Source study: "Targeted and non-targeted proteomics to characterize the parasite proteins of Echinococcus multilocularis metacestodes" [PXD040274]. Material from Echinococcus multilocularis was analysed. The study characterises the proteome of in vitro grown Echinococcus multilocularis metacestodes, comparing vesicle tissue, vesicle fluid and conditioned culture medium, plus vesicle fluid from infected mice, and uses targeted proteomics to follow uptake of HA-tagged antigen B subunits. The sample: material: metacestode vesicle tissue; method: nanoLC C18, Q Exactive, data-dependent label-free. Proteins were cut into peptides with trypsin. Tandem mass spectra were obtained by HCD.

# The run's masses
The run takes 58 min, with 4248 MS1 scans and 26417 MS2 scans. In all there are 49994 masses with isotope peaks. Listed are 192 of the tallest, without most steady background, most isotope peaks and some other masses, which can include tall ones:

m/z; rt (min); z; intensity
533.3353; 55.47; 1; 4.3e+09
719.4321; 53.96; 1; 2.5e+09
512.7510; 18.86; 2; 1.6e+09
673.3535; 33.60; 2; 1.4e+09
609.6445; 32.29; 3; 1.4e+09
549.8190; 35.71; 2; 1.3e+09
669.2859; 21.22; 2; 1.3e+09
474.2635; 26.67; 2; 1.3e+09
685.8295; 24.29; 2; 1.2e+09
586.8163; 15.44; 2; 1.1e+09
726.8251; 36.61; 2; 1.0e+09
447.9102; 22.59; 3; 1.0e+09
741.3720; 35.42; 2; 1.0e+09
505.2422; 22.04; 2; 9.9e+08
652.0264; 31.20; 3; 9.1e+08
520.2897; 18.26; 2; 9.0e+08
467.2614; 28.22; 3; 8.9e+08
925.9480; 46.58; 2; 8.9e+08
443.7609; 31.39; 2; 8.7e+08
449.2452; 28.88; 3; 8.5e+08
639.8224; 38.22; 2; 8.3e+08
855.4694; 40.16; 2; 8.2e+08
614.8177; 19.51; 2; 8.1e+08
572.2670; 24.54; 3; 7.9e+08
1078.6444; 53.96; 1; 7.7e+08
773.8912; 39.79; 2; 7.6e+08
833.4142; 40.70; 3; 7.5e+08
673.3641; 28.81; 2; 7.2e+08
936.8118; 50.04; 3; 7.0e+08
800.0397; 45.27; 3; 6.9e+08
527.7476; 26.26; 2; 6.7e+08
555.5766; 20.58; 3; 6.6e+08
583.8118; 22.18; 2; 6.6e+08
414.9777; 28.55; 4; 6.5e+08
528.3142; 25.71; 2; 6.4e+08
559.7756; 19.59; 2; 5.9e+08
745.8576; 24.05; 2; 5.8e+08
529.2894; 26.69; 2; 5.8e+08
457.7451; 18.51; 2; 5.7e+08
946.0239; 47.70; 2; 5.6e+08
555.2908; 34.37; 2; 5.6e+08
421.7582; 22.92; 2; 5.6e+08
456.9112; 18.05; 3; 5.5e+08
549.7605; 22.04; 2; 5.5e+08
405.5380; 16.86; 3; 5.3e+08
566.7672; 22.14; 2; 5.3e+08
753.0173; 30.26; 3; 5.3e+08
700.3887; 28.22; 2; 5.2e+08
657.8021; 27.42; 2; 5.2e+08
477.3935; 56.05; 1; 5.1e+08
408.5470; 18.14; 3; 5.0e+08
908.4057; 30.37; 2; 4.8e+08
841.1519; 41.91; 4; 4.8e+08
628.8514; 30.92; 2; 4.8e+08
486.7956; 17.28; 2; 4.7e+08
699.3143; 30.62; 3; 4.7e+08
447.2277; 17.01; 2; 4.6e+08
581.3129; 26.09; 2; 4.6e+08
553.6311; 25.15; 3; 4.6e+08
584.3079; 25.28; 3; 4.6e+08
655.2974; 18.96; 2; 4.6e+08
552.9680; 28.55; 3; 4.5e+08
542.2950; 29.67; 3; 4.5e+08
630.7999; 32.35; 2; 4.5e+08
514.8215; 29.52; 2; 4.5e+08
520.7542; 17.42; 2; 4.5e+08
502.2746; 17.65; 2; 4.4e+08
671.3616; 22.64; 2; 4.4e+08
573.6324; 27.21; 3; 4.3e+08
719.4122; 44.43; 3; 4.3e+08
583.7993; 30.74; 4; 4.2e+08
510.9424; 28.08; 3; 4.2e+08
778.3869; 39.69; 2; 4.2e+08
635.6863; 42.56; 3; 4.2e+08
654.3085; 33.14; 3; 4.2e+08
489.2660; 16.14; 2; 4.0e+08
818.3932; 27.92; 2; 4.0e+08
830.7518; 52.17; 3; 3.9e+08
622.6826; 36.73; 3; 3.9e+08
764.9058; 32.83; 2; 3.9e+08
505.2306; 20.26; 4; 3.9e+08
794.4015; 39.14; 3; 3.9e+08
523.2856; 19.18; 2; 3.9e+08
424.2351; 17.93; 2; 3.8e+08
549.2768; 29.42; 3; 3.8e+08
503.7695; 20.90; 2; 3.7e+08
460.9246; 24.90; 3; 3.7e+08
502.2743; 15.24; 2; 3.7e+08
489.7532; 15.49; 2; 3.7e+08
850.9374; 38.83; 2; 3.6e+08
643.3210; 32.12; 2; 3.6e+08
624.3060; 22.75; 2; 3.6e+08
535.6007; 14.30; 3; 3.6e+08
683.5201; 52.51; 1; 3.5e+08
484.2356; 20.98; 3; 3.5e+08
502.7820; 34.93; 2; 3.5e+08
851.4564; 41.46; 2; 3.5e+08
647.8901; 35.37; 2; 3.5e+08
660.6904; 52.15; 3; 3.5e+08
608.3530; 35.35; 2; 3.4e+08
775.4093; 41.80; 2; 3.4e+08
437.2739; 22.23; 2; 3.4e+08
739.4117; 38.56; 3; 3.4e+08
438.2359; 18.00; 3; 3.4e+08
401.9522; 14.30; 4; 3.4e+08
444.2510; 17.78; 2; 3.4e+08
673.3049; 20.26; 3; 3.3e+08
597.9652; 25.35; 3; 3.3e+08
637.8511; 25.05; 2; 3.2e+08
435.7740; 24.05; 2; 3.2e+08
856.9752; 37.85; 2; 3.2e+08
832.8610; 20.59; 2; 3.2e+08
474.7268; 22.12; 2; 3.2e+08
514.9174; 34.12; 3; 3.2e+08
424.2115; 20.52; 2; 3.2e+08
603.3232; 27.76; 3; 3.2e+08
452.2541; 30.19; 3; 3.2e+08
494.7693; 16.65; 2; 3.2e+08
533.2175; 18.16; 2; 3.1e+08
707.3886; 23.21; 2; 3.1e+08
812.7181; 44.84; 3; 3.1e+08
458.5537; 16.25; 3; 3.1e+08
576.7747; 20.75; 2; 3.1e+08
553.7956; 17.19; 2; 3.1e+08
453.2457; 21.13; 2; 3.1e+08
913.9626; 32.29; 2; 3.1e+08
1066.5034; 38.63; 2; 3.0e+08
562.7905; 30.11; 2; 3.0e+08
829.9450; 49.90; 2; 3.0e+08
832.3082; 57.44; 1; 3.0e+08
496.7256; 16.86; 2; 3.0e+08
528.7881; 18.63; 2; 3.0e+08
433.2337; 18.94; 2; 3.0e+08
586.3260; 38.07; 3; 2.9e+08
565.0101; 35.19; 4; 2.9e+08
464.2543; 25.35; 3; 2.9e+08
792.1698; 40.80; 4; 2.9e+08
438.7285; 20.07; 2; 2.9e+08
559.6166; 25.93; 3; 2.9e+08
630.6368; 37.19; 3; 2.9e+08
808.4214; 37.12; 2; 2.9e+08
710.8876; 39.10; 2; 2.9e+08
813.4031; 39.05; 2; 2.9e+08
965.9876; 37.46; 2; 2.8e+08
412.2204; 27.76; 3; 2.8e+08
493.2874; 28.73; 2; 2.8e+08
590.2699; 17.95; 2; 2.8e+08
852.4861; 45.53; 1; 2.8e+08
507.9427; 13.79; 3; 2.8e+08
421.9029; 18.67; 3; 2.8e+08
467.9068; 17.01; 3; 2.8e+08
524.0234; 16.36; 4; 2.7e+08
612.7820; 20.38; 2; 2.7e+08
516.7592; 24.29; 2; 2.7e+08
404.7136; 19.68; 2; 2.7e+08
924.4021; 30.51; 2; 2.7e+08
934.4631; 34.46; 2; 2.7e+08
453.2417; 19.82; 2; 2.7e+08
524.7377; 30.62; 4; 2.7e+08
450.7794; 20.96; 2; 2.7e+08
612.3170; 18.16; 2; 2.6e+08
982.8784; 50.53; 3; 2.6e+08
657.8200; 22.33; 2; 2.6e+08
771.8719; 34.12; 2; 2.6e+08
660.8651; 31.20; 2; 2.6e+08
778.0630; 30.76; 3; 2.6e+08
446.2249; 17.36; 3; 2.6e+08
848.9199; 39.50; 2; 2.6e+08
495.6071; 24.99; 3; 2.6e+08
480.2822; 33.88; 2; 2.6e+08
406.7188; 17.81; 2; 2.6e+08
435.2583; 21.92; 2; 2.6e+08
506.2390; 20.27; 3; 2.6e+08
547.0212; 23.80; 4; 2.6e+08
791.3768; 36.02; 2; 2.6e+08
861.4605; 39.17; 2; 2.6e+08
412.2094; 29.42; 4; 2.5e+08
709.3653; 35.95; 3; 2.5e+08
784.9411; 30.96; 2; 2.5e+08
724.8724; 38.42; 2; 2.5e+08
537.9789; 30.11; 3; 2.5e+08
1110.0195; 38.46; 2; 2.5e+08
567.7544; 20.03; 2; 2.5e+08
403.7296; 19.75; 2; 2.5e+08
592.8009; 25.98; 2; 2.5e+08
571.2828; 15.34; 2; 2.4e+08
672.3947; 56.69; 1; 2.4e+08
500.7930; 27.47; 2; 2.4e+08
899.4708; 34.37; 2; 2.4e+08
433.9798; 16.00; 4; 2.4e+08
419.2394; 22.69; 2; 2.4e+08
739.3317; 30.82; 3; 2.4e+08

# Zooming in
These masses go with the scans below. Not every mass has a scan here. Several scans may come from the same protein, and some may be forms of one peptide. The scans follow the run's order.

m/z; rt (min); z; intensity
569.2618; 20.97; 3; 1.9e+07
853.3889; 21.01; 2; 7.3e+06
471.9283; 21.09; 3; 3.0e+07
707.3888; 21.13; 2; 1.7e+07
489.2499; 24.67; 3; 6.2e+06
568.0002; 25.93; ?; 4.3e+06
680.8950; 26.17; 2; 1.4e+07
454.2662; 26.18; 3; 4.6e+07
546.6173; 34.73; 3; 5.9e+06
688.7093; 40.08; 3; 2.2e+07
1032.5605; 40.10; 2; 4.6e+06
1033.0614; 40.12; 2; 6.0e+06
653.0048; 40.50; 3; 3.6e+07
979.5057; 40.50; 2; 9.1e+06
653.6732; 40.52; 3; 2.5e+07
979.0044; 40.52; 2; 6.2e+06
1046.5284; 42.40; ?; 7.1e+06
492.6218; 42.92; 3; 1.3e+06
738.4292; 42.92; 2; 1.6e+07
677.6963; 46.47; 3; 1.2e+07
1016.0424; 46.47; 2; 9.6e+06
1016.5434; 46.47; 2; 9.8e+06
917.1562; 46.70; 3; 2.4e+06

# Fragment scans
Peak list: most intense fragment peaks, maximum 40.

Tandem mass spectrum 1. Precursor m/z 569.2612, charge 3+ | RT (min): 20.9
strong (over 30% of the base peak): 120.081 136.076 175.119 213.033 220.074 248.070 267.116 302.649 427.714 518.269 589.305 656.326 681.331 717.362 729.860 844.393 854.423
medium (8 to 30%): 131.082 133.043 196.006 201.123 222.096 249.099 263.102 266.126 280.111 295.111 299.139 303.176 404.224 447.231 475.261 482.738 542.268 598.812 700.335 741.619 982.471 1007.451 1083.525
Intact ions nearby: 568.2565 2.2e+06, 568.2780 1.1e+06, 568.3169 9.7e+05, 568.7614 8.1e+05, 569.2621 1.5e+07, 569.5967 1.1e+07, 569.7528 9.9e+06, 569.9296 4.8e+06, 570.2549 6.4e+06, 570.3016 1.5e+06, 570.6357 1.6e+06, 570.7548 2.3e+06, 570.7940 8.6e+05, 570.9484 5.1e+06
Peptide call: SC[+57.0215]FDLTQHQNATGAR
P(correct): 99%
From: Glycine--tRNA ligase (EmuJ_000976400, A0A068YIR2)
Labelled peaks:
  175.119 y1
  303.176 y3
  404.224 y4
  475.261 y5
  589.305 y6
  717.362 y7
  854.423 y8
  427.714 y8 2+
  982.471 y9
  1083.525 y10
  542.268 y10 2+
  598.812 y11 2+
  656.326 y12 2+
  729.860 y13 2+
  248.070 b2
  700.335 y7-NH3
  482.738 y9-H2O 2+
  220.074 a2
  263.102 internal FD
  266.126 internal QH
  120.081 imm. F
  133.043 imm. C(cam)
Likely also present: MYYYASNAR (2+, m/z 569.75): b2 295.111, y4 447.231, y5 518.269, y6 681.331, y7 844.393, y8 1007.451

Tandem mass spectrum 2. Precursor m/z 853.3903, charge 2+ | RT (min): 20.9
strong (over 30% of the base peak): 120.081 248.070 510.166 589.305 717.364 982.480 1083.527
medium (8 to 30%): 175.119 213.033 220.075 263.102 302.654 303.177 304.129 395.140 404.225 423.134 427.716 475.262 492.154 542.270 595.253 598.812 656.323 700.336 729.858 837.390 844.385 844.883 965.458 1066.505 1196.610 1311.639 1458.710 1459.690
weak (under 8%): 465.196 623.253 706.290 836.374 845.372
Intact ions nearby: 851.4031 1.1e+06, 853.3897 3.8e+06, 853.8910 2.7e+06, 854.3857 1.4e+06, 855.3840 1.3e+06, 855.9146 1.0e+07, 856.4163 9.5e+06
Same neutral mass as scan 1, at another charge and at about the same time. Shared peaks include scan 1's y7, y8 2+, y9, y10, y10 2+, y11 2+, y12 2+ and y13 2+.
Peptide call: SC[+57.0215]FDLTQHQNATGAR
P(correct): 99%
From: Glycine--tRNA ligase (EmuJ_000976400, A0A068YIR2)
Labelled peaks:
  175.119 y1
  303.177 y3
  404.225 y4
  475.262 y5
  589.305 y6
  717.364 y7
  427.716 y8 2+
  982.480 y9
  1083.527 y10
  542.270 y10 2+
  1196.610 y11
  598.812 y11 2+
  1311.639 y12
  656.323 y12 2+
  1458.710 y13
  729.858 y13 2+
  248.070 b2
  395.140 b3
  510.166 b4
  623.253 b5
  700.336 y7-NH3
  837.390 y8-NH3
  965.458 y9-NH3
  1066.505 y10-NH3
  492.154 b4-H2O
  706.290 b6-H2O
  220.075 a2
  595.253 a5
  844.385 p-H2O 2+
  844.883 p-NH3 2+
  263.102 internal FD
  423.134 internal C[+57.0215]FD
  120.081 imm. F

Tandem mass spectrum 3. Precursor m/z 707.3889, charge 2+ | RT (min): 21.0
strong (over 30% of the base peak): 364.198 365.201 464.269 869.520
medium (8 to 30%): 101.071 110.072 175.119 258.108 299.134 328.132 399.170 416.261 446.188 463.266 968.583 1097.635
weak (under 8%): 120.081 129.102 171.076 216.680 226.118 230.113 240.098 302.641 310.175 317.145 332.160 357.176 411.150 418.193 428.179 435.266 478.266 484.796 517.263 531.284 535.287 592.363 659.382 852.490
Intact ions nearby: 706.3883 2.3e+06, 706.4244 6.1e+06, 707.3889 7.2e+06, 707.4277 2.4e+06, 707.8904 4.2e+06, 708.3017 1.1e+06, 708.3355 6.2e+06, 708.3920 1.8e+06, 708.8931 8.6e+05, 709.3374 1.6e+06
Peptide call: STQEVPLKDAVAR
P(correct): 99%
From: Glycine--tRNA ligase (EmuJ_000976400, A0A068YIR2)
Labelled peaks:
  175.119 y1
  416.261 y4
  531.284 y5
  659.382 y6
  869.520 y8
  435.266 y8 2+
  968.583 y9
  484.796 y9 2+
  1097.635 y10
  317.145 b3
  446.188 b4
  535.287 b10 2+
  852.490 y8-NH3
  171.076 b2-H2O
  299.134 b3-H2O
  428.179 b4-H2O
  418.193 a4
  230.113 internal TQ
  240.098 internal QE-H2O
  258.108 internal QE
  357.176 internal QEV
  101.071 imm. Q

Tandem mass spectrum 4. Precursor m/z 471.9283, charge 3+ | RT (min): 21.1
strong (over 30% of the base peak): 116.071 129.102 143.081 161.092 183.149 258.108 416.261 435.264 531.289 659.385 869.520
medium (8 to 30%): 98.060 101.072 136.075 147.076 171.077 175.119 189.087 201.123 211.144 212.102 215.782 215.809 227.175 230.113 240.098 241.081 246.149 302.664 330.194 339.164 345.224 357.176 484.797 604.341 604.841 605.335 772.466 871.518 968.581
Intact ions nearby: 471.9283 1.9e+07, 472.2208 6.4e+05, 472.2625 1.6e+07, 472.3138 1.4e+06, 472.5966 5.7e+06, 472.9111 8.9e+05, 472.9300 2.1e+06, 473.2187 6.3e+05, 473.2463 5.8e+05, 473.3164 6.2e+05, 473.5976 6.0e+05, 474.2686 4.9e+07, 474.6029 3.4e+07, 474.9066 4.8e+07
Same neutral mass as scan 3, at another charge and at about the same time. Shared peaks include scan 3's y1, y4, y5, y6, y8, y8 2+, y9 and y9 2+.
Peptide call: STQEVPLKDAVAR
P(correct): 99%
From: Glycine--tRNA ligase (EmuJ_000976400, A0A068YIR2)
Labelled peaks:
  175.119 y1
  345.224 y3
  416.261 y4
  531.289 y5
  659.385 y6
  330.194 y6 2+
  772.466 y7
  869.520 y8
  435.264 y8 2+
  968.581 y9
  484.797 y9 2+
  189.087 b2
  604.341 y11-H2O 2+
  604.841 y11-NH3 2+
  171.077 b2-H2O
  161.092 a2
  183.149 internal PL-CO
  211.144 internal PL
  212.102 internal TQ-H2O
  230.113 internal TQ
  240.098 internal QE-H2O
  258.108 internal QE
  339.164 internal QEV-H2O
  357.176 internal QEV
  101.072 imm. Q

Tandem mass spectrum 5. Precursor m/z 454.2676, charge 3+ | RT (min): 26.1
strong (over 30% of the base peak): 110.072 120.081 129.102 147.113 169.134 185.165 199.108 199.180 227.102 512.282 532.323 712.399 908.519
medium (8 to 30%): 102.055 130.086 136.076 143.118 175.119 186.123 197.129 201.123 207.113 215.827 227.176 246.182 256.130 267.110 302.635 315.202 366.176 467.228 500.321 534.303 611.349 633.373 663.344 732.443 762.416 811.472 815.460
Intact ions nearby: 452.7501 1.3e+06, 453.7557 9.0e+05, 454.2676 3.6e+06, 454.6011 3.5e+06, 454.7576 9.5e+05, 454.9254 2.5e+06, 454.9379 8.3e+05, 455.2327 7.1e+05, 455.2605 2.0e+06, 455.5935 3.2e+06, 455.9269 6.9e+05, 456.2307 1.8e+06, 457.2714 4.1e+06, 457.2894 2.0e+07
Peptide call: LLPEPVTVHEVK
P(correct): 99%
From: Glycine--tRNA ligase (EmuJ_000976400, A0A068YIR2)
Labelled peaks:
  147.113 y1
  246.182 y2
  512.282 y4
  611.349 y5
  712.399 y6
  811.472 y7
  908.519 y8
  227.176 b2
  129.102 y1-H2O
  130.086 y1-NH3
  199.180 a2
  366.176 internal VHE
  467.228 internal TVHE
  534.303 internal PVTVH
  663.344 internal PVTVHE
  102.055 imm. E
  110.072 imm. H

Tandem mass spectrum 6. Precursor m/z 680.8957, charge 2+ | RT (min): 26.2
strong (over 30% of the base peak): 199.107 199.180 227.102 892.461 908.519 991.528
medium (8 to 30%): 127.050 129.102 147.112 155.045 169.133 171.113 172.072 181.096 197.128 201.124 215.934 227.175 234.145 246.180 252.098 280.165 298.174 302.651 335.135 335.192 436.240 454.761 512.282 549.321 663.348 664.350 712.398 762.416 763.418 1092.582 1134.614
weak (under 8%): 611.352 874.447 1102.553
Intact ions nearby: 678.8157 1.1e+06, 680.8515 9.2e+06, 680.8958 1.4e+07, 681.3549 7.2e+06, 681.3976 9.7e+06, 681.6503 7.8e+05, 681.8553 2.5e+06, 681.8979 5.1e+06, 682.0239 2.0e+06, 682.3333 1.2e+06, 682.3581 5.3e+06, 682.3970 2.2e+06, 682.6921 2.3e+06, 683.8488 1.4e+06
The same neutral mass as scan 5, in a different charge state and at about the same time. Shared peaks include scan 5's b2, y1, y2, y4, y5, y6 and y8.
Peptide call: LLPEPVTVHEVK
P(correct): 99%
From: Glycine--tRNA ligase (EmuJ_000976400, A0A068YIR2)
Labelled peaks:
  147.112 y1
  246.180 y2
  512.282 y4
  611.352 y5
  712.398 y6
  908.519 y8
  454.761 y8 2+
  1134.614 y10
  227.175 b2
  129.102 y1-H2O
  199.180 a2
  280.165 internal PVT-H2O
  298.174 internal PVT
  663.348 internal PVTVHE
Likely also present: GNPTVEVDLTTSK (2+, m/z 680.85): b2 172.072, y2 234.145, y3 335.192, y4 436.240, y5 549.321, y6 664.350, y7 763.418, y8 892.461, y9 991.528, y10 1092.582

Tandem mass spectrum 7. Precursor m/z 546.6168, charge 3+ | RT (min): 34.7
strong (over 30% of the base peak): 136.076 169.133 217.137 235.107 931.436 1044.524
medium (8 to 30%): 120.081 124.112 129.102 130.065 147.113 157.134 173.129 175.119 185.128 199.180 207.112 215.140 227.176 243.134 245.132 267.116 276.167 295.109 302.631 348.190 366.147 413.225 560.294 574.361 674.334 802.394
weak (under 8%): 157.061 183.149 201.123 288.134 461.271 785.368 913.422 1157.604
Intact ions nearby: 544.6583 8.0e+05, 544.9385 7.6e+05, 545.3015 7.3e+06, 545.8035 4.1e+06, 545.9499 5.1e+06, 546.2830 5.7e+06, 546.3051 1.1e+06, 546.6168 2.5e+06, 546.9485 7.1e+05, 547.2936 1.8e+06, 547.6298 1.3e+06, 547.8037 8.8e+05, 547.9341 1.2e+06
Peptide call: IMYAILEQNFHTR at M+2
P(correct): 99%
From: Glycine--tRNA ligase (EmuJ_000976400, A0A068YIR2)
Labelled peaks:
  175.119 y1
  276.167 y2
  413.225 y3
  560.294 y4
  674.334 y5
  802.394 y6
  931.436 y7
  1044.524 y8
  1157.604 y9
  245.132 b2
  785.368 y6-NH3
  913.422 y7-H2O
  217.137 a2
  157.134 internal AI-CO
  185.128 internal AI
  199.180 internal IL-CO
  207.112 internal YA-CO
  215.140 internal LE-CO
  227.176 internal IL
  235.107 internal YA
  243.134 internal LE
  267.116 internal MY-CO
  295.109 internal MY
  348.190 internal YAI
  366.147 internal MYA
  120.081 imm. F
  136.076 imm. Y

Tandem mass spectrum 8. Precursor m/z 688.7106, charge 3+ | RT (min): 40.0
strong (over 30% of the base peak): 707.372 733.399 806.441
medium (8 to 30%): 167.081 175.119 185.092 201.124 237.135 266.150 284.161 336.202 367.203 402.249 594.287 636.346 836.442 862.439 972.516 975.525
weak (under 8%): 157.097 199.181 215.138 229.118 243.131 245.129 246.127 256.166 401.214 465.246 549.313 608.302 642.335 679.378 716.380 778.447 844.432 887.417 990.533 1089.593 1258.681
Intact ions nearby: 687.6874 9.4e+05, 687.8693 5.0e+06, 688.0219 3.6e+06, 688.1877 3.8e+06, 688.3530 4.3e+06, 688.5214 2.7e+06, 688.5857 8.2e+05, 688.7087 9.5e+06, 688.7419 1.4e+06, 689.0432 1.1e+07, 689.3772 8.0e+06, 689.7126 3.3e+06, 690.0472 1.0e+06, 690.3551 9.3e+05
Peptide call: VHVEEIVPSVIEPSFGIGR
P(correct): 99%
From: Glycine--tRNA ligase (EmuJ_000976400, A0A068YIR2)
Labelled peaks:
  175.119 y1
  402.249 y4
  549.313 y5
  636.346 y6
  733.399 y7
  367.203 y7 2+
  862.439 y8
  975.525 y9
  1258.681 y12
  679.378 y13 2+
  237.135 b2
  336.202 b3
  465.246 b4
  594.287 b5
  707.372 b6
  806.441 b7
  990.533 b9
  1089.593 b10
  844.432 y8-H2O
  972.516 b9-H2O
  778.447 a7
  157.097 internal PS-CO
  167.081 internal PS-H2O
  185.092 internal PS
  201.124 internal VE-CO
  229.118 internal VE
  266.150 internal VPS-H2O
  284.161 internal VPS

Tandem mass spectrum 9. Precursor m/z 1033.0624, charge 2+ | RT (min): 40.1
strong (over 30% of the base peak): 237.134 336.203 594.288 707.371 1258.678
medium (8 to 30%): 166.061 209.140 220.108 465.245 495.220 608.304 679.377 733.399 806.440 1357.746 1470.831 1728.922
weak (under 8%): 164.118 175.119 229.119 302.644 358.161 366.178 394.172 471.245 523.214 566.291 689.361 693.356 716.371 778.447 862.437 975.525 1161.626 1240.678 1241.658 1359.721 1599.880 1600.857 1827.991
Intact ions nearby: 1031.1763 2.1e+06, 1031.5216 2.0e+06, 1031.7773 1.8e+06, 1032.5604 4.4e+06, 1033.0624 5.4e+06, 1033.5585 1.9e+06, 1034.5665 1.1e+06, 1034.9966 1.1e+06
Peptide call: VHVEEIVPSVIEPSFGIGR at M+1
P(correct): 99%
From: Glycine--tRNA ligase (EmuJ_000976400, A0A068YIR2)
Labelled peaks:
  175.119 y1
  733.399 y7
  862.437 y8
  975.525 y9
  1161.626 y11
  1258.678 y12
  1357.746 y13
  679.377 y13 2+
  1470.831 y14
  1599.880 y15
  1728.922 y16
  1827.991 y17
  237.134 b2
  336.203 b3
  465.245 b4
  594.288 b5
  707.371 b6
  806.440 b7
  716.371 y7-NH3
  1240.678 y12-H2O
  1241.658 y12-NH3
  689.361 b6-H2O
  209.140 a2
  566.291 a5
  778.447 a7
  229.119 internal VE
  358.161 internal VEE
  366.178 internal HVE
  471.245 internal VEEI
  495.220 internal HVEE

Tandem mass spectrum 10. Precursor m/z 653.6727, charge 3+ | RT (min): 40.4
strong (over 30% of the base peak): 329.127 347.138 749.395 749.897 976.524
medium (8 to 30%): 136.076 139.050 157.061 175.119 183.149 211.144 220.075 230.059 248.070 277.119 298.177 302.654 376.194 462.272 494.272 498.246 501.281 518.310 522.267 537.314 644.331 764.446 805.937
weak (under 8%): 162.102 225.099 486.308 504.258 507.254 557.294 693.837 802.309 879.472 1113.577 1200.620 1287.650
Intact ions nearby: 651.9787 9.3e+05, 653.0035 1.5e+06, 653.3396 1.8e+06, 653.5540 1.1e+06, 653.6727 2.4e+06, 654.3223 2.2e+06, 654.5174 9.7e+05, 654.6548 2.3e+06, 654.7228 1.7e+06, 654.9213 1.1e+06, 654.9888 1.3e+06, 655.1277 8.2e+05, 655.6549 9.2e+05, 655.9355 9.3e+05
Peptide call: C[+57.0215]SVLPLSSHPDFVPFVR at M+2
P(correct): 99%
From: Glycine--tRNA ligase (EmuJ_000976400, A0A068YIR2)
Labelled peaks:
  175.119 y1
  518.310 y4
  764.446 y6
  879.472 y7
  976.524 y8
  1113.577 y9
  557.294 y9 2+
  1200.620 y10
  1287.650 y11
  644.331 y11 2+
  749.395 y13 2+
  805.937 y14 2+
  248.070 b2
  347.138 b3
  501.281 y4-NH3
  230.059 b2-H2O
  329.127 b3-H2O
  220.075 a2
  183.149 internal LP-CO
  211.144 internal LP
  225.099 internal SH
  298.177 internal PLS
  522.267 internal PLSSH
  749.897 y13 2+ isotope

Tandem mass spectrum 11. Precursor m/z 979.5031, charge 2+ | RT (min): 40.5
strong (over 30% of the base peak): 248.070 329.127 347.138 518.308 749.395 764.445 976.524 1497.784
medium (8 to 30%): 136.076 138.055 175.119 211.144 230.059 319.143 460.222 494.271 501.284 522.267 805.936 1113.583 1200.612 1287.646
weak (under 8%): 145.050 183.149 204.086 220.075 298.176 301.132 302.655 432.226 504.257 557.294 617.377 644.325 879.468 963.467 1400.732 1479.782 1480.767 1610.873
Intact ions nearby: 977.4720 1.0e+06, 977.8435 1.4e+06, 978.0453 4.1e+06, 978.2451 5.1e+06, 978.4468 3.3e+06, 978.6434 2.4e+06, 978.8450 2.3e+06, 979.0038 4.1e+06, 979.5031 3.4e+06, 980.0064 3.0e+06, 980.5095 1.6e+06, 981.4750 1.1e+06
Peptide call: C[+57.0215]SVLPLSSHPDFVPFVR at M+1
P(correct): 99%
From: Glycine--tRNA ligase (EmuJ_000976400, A0A068YIR2)
Labelled peaks:
  175.119 y1
  518.308 y4
  617.377 y5
  764.445 y6
  879.468 y7
  976.524 y8
  1113.583 y9
  557.294 y9 2+
  1200.612 y10
  1287.646 y11
  644.325 y11 2+
  1400.732 y12
  1497.784 y13
  749.395 y13 2+
  1610.873 y14
  805.936 y14 2+
  248.070 b2
  347.138 b3
  460.222 b4
  501.284 y4-NH3
  1479.782 y13-H2O
  1480.767 y13-NH3
  230.059 b2-H2O
  329.127 b3-H2O
  963.467 b9-H2O
  220.075 a2
  319.143 a3
  432.226 a4
  183.149 internal LP-CO
  211.144 internal LP
  298.176 internal PLS
  522.267 internal PLSSH

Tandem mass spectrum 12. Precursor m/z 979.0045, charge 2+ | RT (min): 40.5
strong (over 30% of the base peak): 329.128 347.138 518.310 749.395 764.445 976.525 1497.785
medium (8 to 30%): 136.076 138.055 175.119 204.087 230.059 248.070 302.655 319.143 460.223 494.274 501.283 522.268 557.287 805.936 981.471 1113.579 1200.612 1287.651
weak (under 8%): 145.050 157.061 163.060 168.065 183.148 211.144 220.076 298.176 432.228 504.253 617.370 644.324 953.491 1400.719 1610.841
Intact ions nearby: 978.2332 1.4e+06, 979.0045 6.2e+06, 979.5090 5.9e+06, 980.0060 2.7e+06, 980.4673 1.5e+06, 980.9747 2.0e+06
Peptide call: C[+57.0215]SVLPLSSHPDFVPFVR
P(correct): 99%
From: Glycine--tRNA ligase (EmuJ_000976400, A0A068YIR2)
Labelled peaks:
  175.119 y1
  518.310 y4
  617.370 y5
  764.445 y6
  976.525 y8
  1113.579 y9
  557.287 y9 2+
  1200.612 y10
  1287.651 y11
  644.324 y11 2+
  1400.719 y12
  1497.785 y13
  749.395 y13 2+
  1610.841 y14
  805.936 y14 2+
  248.070 b2
  347.138 b3
  460.223 b4
  981.471 b9
  501.283 y4-NH3
  230.059 b2-H2O
  329.128 b3-H2O
  220.076 a2
  319.143 a3
  432.228 a4
  953.491 a9
  183.148 internal LP-CO
  211.144 internal LP
  298.176 internal PLS
  522.268 internal PLSSH

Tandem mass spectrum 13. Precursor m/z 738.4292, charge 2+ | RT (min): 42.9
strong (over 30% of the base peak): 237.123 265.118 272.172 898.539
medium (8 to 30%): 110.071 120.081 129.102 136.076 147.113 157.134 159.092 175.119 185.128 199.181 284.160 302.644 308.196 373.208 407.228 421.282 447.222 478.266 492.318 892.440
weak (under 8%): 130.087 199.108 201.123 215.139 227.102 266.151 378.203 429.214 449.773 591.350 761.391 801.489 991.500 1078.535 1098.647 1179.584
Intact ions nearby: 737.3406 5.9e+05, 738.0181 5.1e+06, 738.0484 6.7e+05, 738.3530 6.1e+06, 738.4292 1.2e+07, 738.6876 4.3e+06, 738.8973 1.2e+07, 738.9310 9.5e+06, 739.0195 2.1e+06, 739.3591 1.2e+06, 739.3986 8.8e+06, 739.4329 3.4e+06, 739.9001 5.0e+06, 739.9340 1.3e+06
Peptide call: TYLSLPPIIAPYK
P(correct): 99%
From: Glycine--tRNA ligase (EmuJ_000976400, A0A068YIR2)
Labelled peaks:
  147.113 y1
  407.228 y3
  478.266 y4
  591.350 y5
  801.489 y7
  898.539 y8
  449.773 y8 2+
  1098.647 y10
  265.118 b2
  378.203 b3
  129.102 y1-H2O
  130.087 y1-NH3
  447.222 b4-H2O
  237.123 a2
  201.123 internal LS
  308.196 internal LPP
  421.282 internal LPPI
  492.318 internal PPIIA
  136.076 imm. Y
Likely also present: AILTSVMFNLDPR (2+, m/z 738.90): y1 175.119, b2 185.128, y2 272.172, y6 761.391, y7 892.440, y8 991.500, y9 1078.535, y10 1179.584

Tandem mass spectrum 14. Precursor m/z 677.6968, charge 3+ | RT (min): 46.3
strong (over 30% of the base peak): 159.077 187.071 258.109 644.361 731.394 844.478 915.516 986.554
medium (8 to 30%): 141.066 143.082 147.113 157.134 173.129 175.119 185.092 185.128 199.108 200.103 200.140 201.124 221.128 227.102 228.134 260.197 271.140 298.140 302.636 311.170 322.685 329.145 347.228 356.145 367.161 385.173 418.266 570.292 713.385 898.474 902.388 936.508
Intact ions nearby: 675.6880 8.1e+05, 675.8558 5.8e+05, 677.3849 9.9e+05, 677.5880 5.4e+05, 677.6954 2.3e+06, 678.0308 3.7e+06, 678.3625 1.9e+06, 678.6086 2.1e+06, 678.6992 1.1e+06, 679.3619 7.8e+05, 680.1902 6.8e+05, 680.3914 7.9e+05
Peptide call: GEAAQILNTFAALSPEASLK
P(correct): 99%
From: Glycine--tRNA ligase (EmuJ_000976400, A0A068YIR2)
Labelled peaks:
  147.113 y1
  260.197 y2
  347.228 y3
  418.266 y4
  644.361 y6
  322.685 y6 2+
  731.394 y7
  844.478 y8
  915.516 y9
  986.554 y10
  187.071 b2
  258.109 b3
  329.145 b4
  570.292 b6
  201.124 y4-NH3 2+
  713.385 y7-H2O
  159.077 a2
  143.082 internal AA
  157.134 internal AL-CO
  185.092 internal SP
  185.128 internal AL
  199.108 internal PE-CO
  200.103 internal AQ
  200.140 internal LN-CO
  227.102 internal PE
  228.134 internal LN
  271.140 internal AAQ
  298.140 internal PEA
  385.173 internal SPEA

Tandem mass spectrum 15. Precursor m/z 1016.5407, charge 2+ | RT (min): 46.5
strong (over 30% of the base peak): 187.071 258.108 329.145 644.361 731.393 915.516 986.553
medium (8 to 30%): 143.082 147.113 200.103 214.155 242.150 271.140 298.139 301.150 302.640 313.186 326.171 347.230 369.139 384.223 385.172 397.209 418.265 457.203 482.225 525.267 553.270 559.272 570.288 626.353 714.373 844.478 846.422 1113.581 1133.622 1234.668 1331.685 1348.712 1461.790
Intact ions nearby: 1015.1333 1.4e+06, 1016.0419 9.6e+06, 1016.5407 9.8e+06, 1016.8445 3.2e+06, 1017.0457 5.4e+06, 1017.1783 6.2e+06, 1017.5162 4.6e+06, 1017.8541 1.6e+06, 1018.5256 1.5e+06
Peptide call: GEAAQILNTFAALSPEASLK at M+1
P(correct): 99%
From: Glycine--tRNA ligase (EmuJ_000976400, A0A068YIR2)
Labelled peaks:
  147.113 y1
  347.230 y3
  418.265 y4
  644.361 y6
  731.393 y7
  844.478 y8
  915.516 y9
  986.553 y10
  1133.622 y11
  1234.668 y12
  1348.712 y13
  1461.790 y14
  187.071 b2
  258.108 b3
  329.145 b4
  457.203 b5
  570.288 b6
  626.353 y6-H2O
  714.373 y7-NH3
  1331.685 y13-NH3
  301.150 a4
  143.082 internal AA
  200.103 internal AQ
  214.155 internal QI-CO
  242.150 internal QI
  271.140 internal AAQ
  298.139 internal PEA
  313.186 internal AQI
  384.223 internal AAQI
  385.172 internal SPEA

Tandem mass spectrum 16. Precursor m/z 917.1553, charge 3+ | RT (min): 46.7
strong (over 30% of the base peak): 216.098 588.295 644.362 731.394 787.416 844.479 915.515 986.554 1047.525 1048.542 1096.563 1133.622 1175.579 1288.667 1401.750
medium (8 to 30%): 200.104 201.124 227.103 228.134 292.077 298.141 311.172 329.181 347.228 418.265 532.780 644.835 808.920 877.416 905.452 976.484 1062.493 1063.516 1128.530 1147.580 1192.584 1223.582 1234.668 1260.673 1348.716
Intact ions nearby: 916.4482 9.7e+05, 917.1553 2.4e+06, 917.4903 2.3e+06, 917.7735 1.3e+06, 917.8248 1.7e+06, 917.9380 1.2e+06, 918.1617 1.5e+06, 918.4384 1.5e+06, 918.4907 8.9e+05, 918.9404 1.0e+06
Against scan 14, the neutral mass is about 718.38 Da heavier. Recurring here: scan 14's y3, y4, y6, y7, y8, y9 and y10. Shifted by that mass: that scan's b2 to 905.452 (b8 here), b3 to 976.484 (b9 here), b4 to 1047.525 (b10 here), b6 to 1288.667 (b12 here).
Peptide call: IGQTYRGEAAQILNTFAALSPEASLK
P(correct): 99%
From: Glycine--tRNA ligase (EmuJ_000976400, A0A068YIR2)
Labelled peaks:
  347.228 y3
  418.265 y4
  644.362 y6
  731.394 y7
  844.479 y8
  915.515 y9
  986.554 y10
  1133.622 y11
  1234.668 y12
  1348.716 y13
  905.452 b8
  976.484 b9
  1047.525 b10
  1175.579 b11
  588.295 b11 2+
  1288.667 b12
  644.835 b12 2+
  1401.750 b13
  808.920 b15 2+
  201.124 y4-NH3 2+
  1147.580 a11
  1260.673 a12
  200.104 internal AQ
  216.098 internal NT
  227.103 internal PE
  228.134 internal LN
  298.141 internal PEA
  311.172 internal LNT-H2O
  329.181 internal LNT

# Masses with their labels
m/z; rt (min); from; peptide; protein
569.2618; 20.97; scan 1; SC[+57.0215]FDLTQHQNATGAR; Glycine--tRNA ligase (A0A068YIR2)
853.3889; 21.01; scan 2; SC[+57.0215]FDLTQHQNATGAR; Glycine--tRNA ligase (A0A068YIR2)
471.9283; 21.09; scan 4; STQEVPLKDAVAR; Glycine--tRNA ligase (A0A068YIR2)
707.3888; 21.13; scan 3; STQEVPLKDAVAR; Glycine--tRNA ligase (A0A068YIR2)
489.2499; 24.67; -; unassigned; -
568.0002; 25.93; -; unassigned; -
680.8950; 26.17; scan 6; LLPEPVTVHEVK; Glycine--tRNA ligase (A0A068YIR2)
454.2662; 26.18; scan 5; LLPEPVTVHEVK; Glycine--tRNA ligase (A0A068YIR2)
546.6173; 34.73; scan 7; IMYAILEQNFHTR at M+2; Glycine--tRNA ligase (A0A068YIR2)
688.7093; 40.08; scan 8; VHVEEIVPSVIEPSFGIGR; Glycine--tRNA ligase (A0A068YIR2)
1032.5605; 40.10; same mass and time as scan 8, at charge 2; VHVEEIVPSVIEPSFGIGR; Glycine--tRNA ligase (A0A068YIR2)
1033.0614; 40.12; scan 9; VHVEEIVPSVIEPSFGIGR at M+1; Glycine--tRNA ligase (A0A068YIR2)
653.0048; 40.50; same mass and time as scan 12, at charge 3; C[+57.0215]SVLPLSSHPDFVPFVR; Glycine--tRNA ligase (A0A068YIR2)
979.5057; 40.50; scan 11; C[+57.0215]SVLPLSSHPDFVPFVR at M+1; Glycine--tRNA ligase (A0A068YIR2)
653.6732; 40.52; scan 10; C[+57.0215]SVLPLSSHPDFVPFVR at M+2; Glycine--tRNA ligase (A0A068YIR2)
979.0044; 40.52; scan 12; C[+57.0215]SVLPLSSHPDFVPFVR; Glycine--tRNA ligase (A0A068YIR2)
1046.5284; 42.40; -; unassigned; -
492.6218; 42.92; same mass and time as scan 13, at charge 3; TYLSLPPIIAPYK; Glycine--tRNA ligase (A0A068YIR2)
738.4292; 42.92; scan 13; TYLSLPPIIAPYK; Glycine--tRNA ligase (A0A068YIR2)
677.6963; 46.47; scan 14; GEAAQILNTFAALSPEASLK; Glycine--tRNA ligase (A0A068YIR2)
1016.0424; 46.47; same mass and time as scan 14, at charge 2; GEAAQILNTFAALSPEASLK; Glycine--tRNA ligase (A0A068YIR2)
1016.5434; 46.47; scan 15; GEAAQILNTFAALSPEASLK at M+1; Glycine--tRNA ligase (A0A068YIR2)
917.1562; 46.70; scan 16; IGQTYRGEAAQILNTFAALSPEASLK; Glycine--tRNA ligase (A0A068YIR2)

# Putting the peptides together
- Scans 1, 2, 3, 4, 5, 6, 7, 8, 9, 10, 11, 12, 13, 14, 15 and 16: 9 peptides of Glycine--tRNA ligase (EmuJ_000976400, A0A068YIR2). These scans cover residues 383-395, 462-476, 482-493, 501-526, 562-593 and 600-629 of its 730 residues.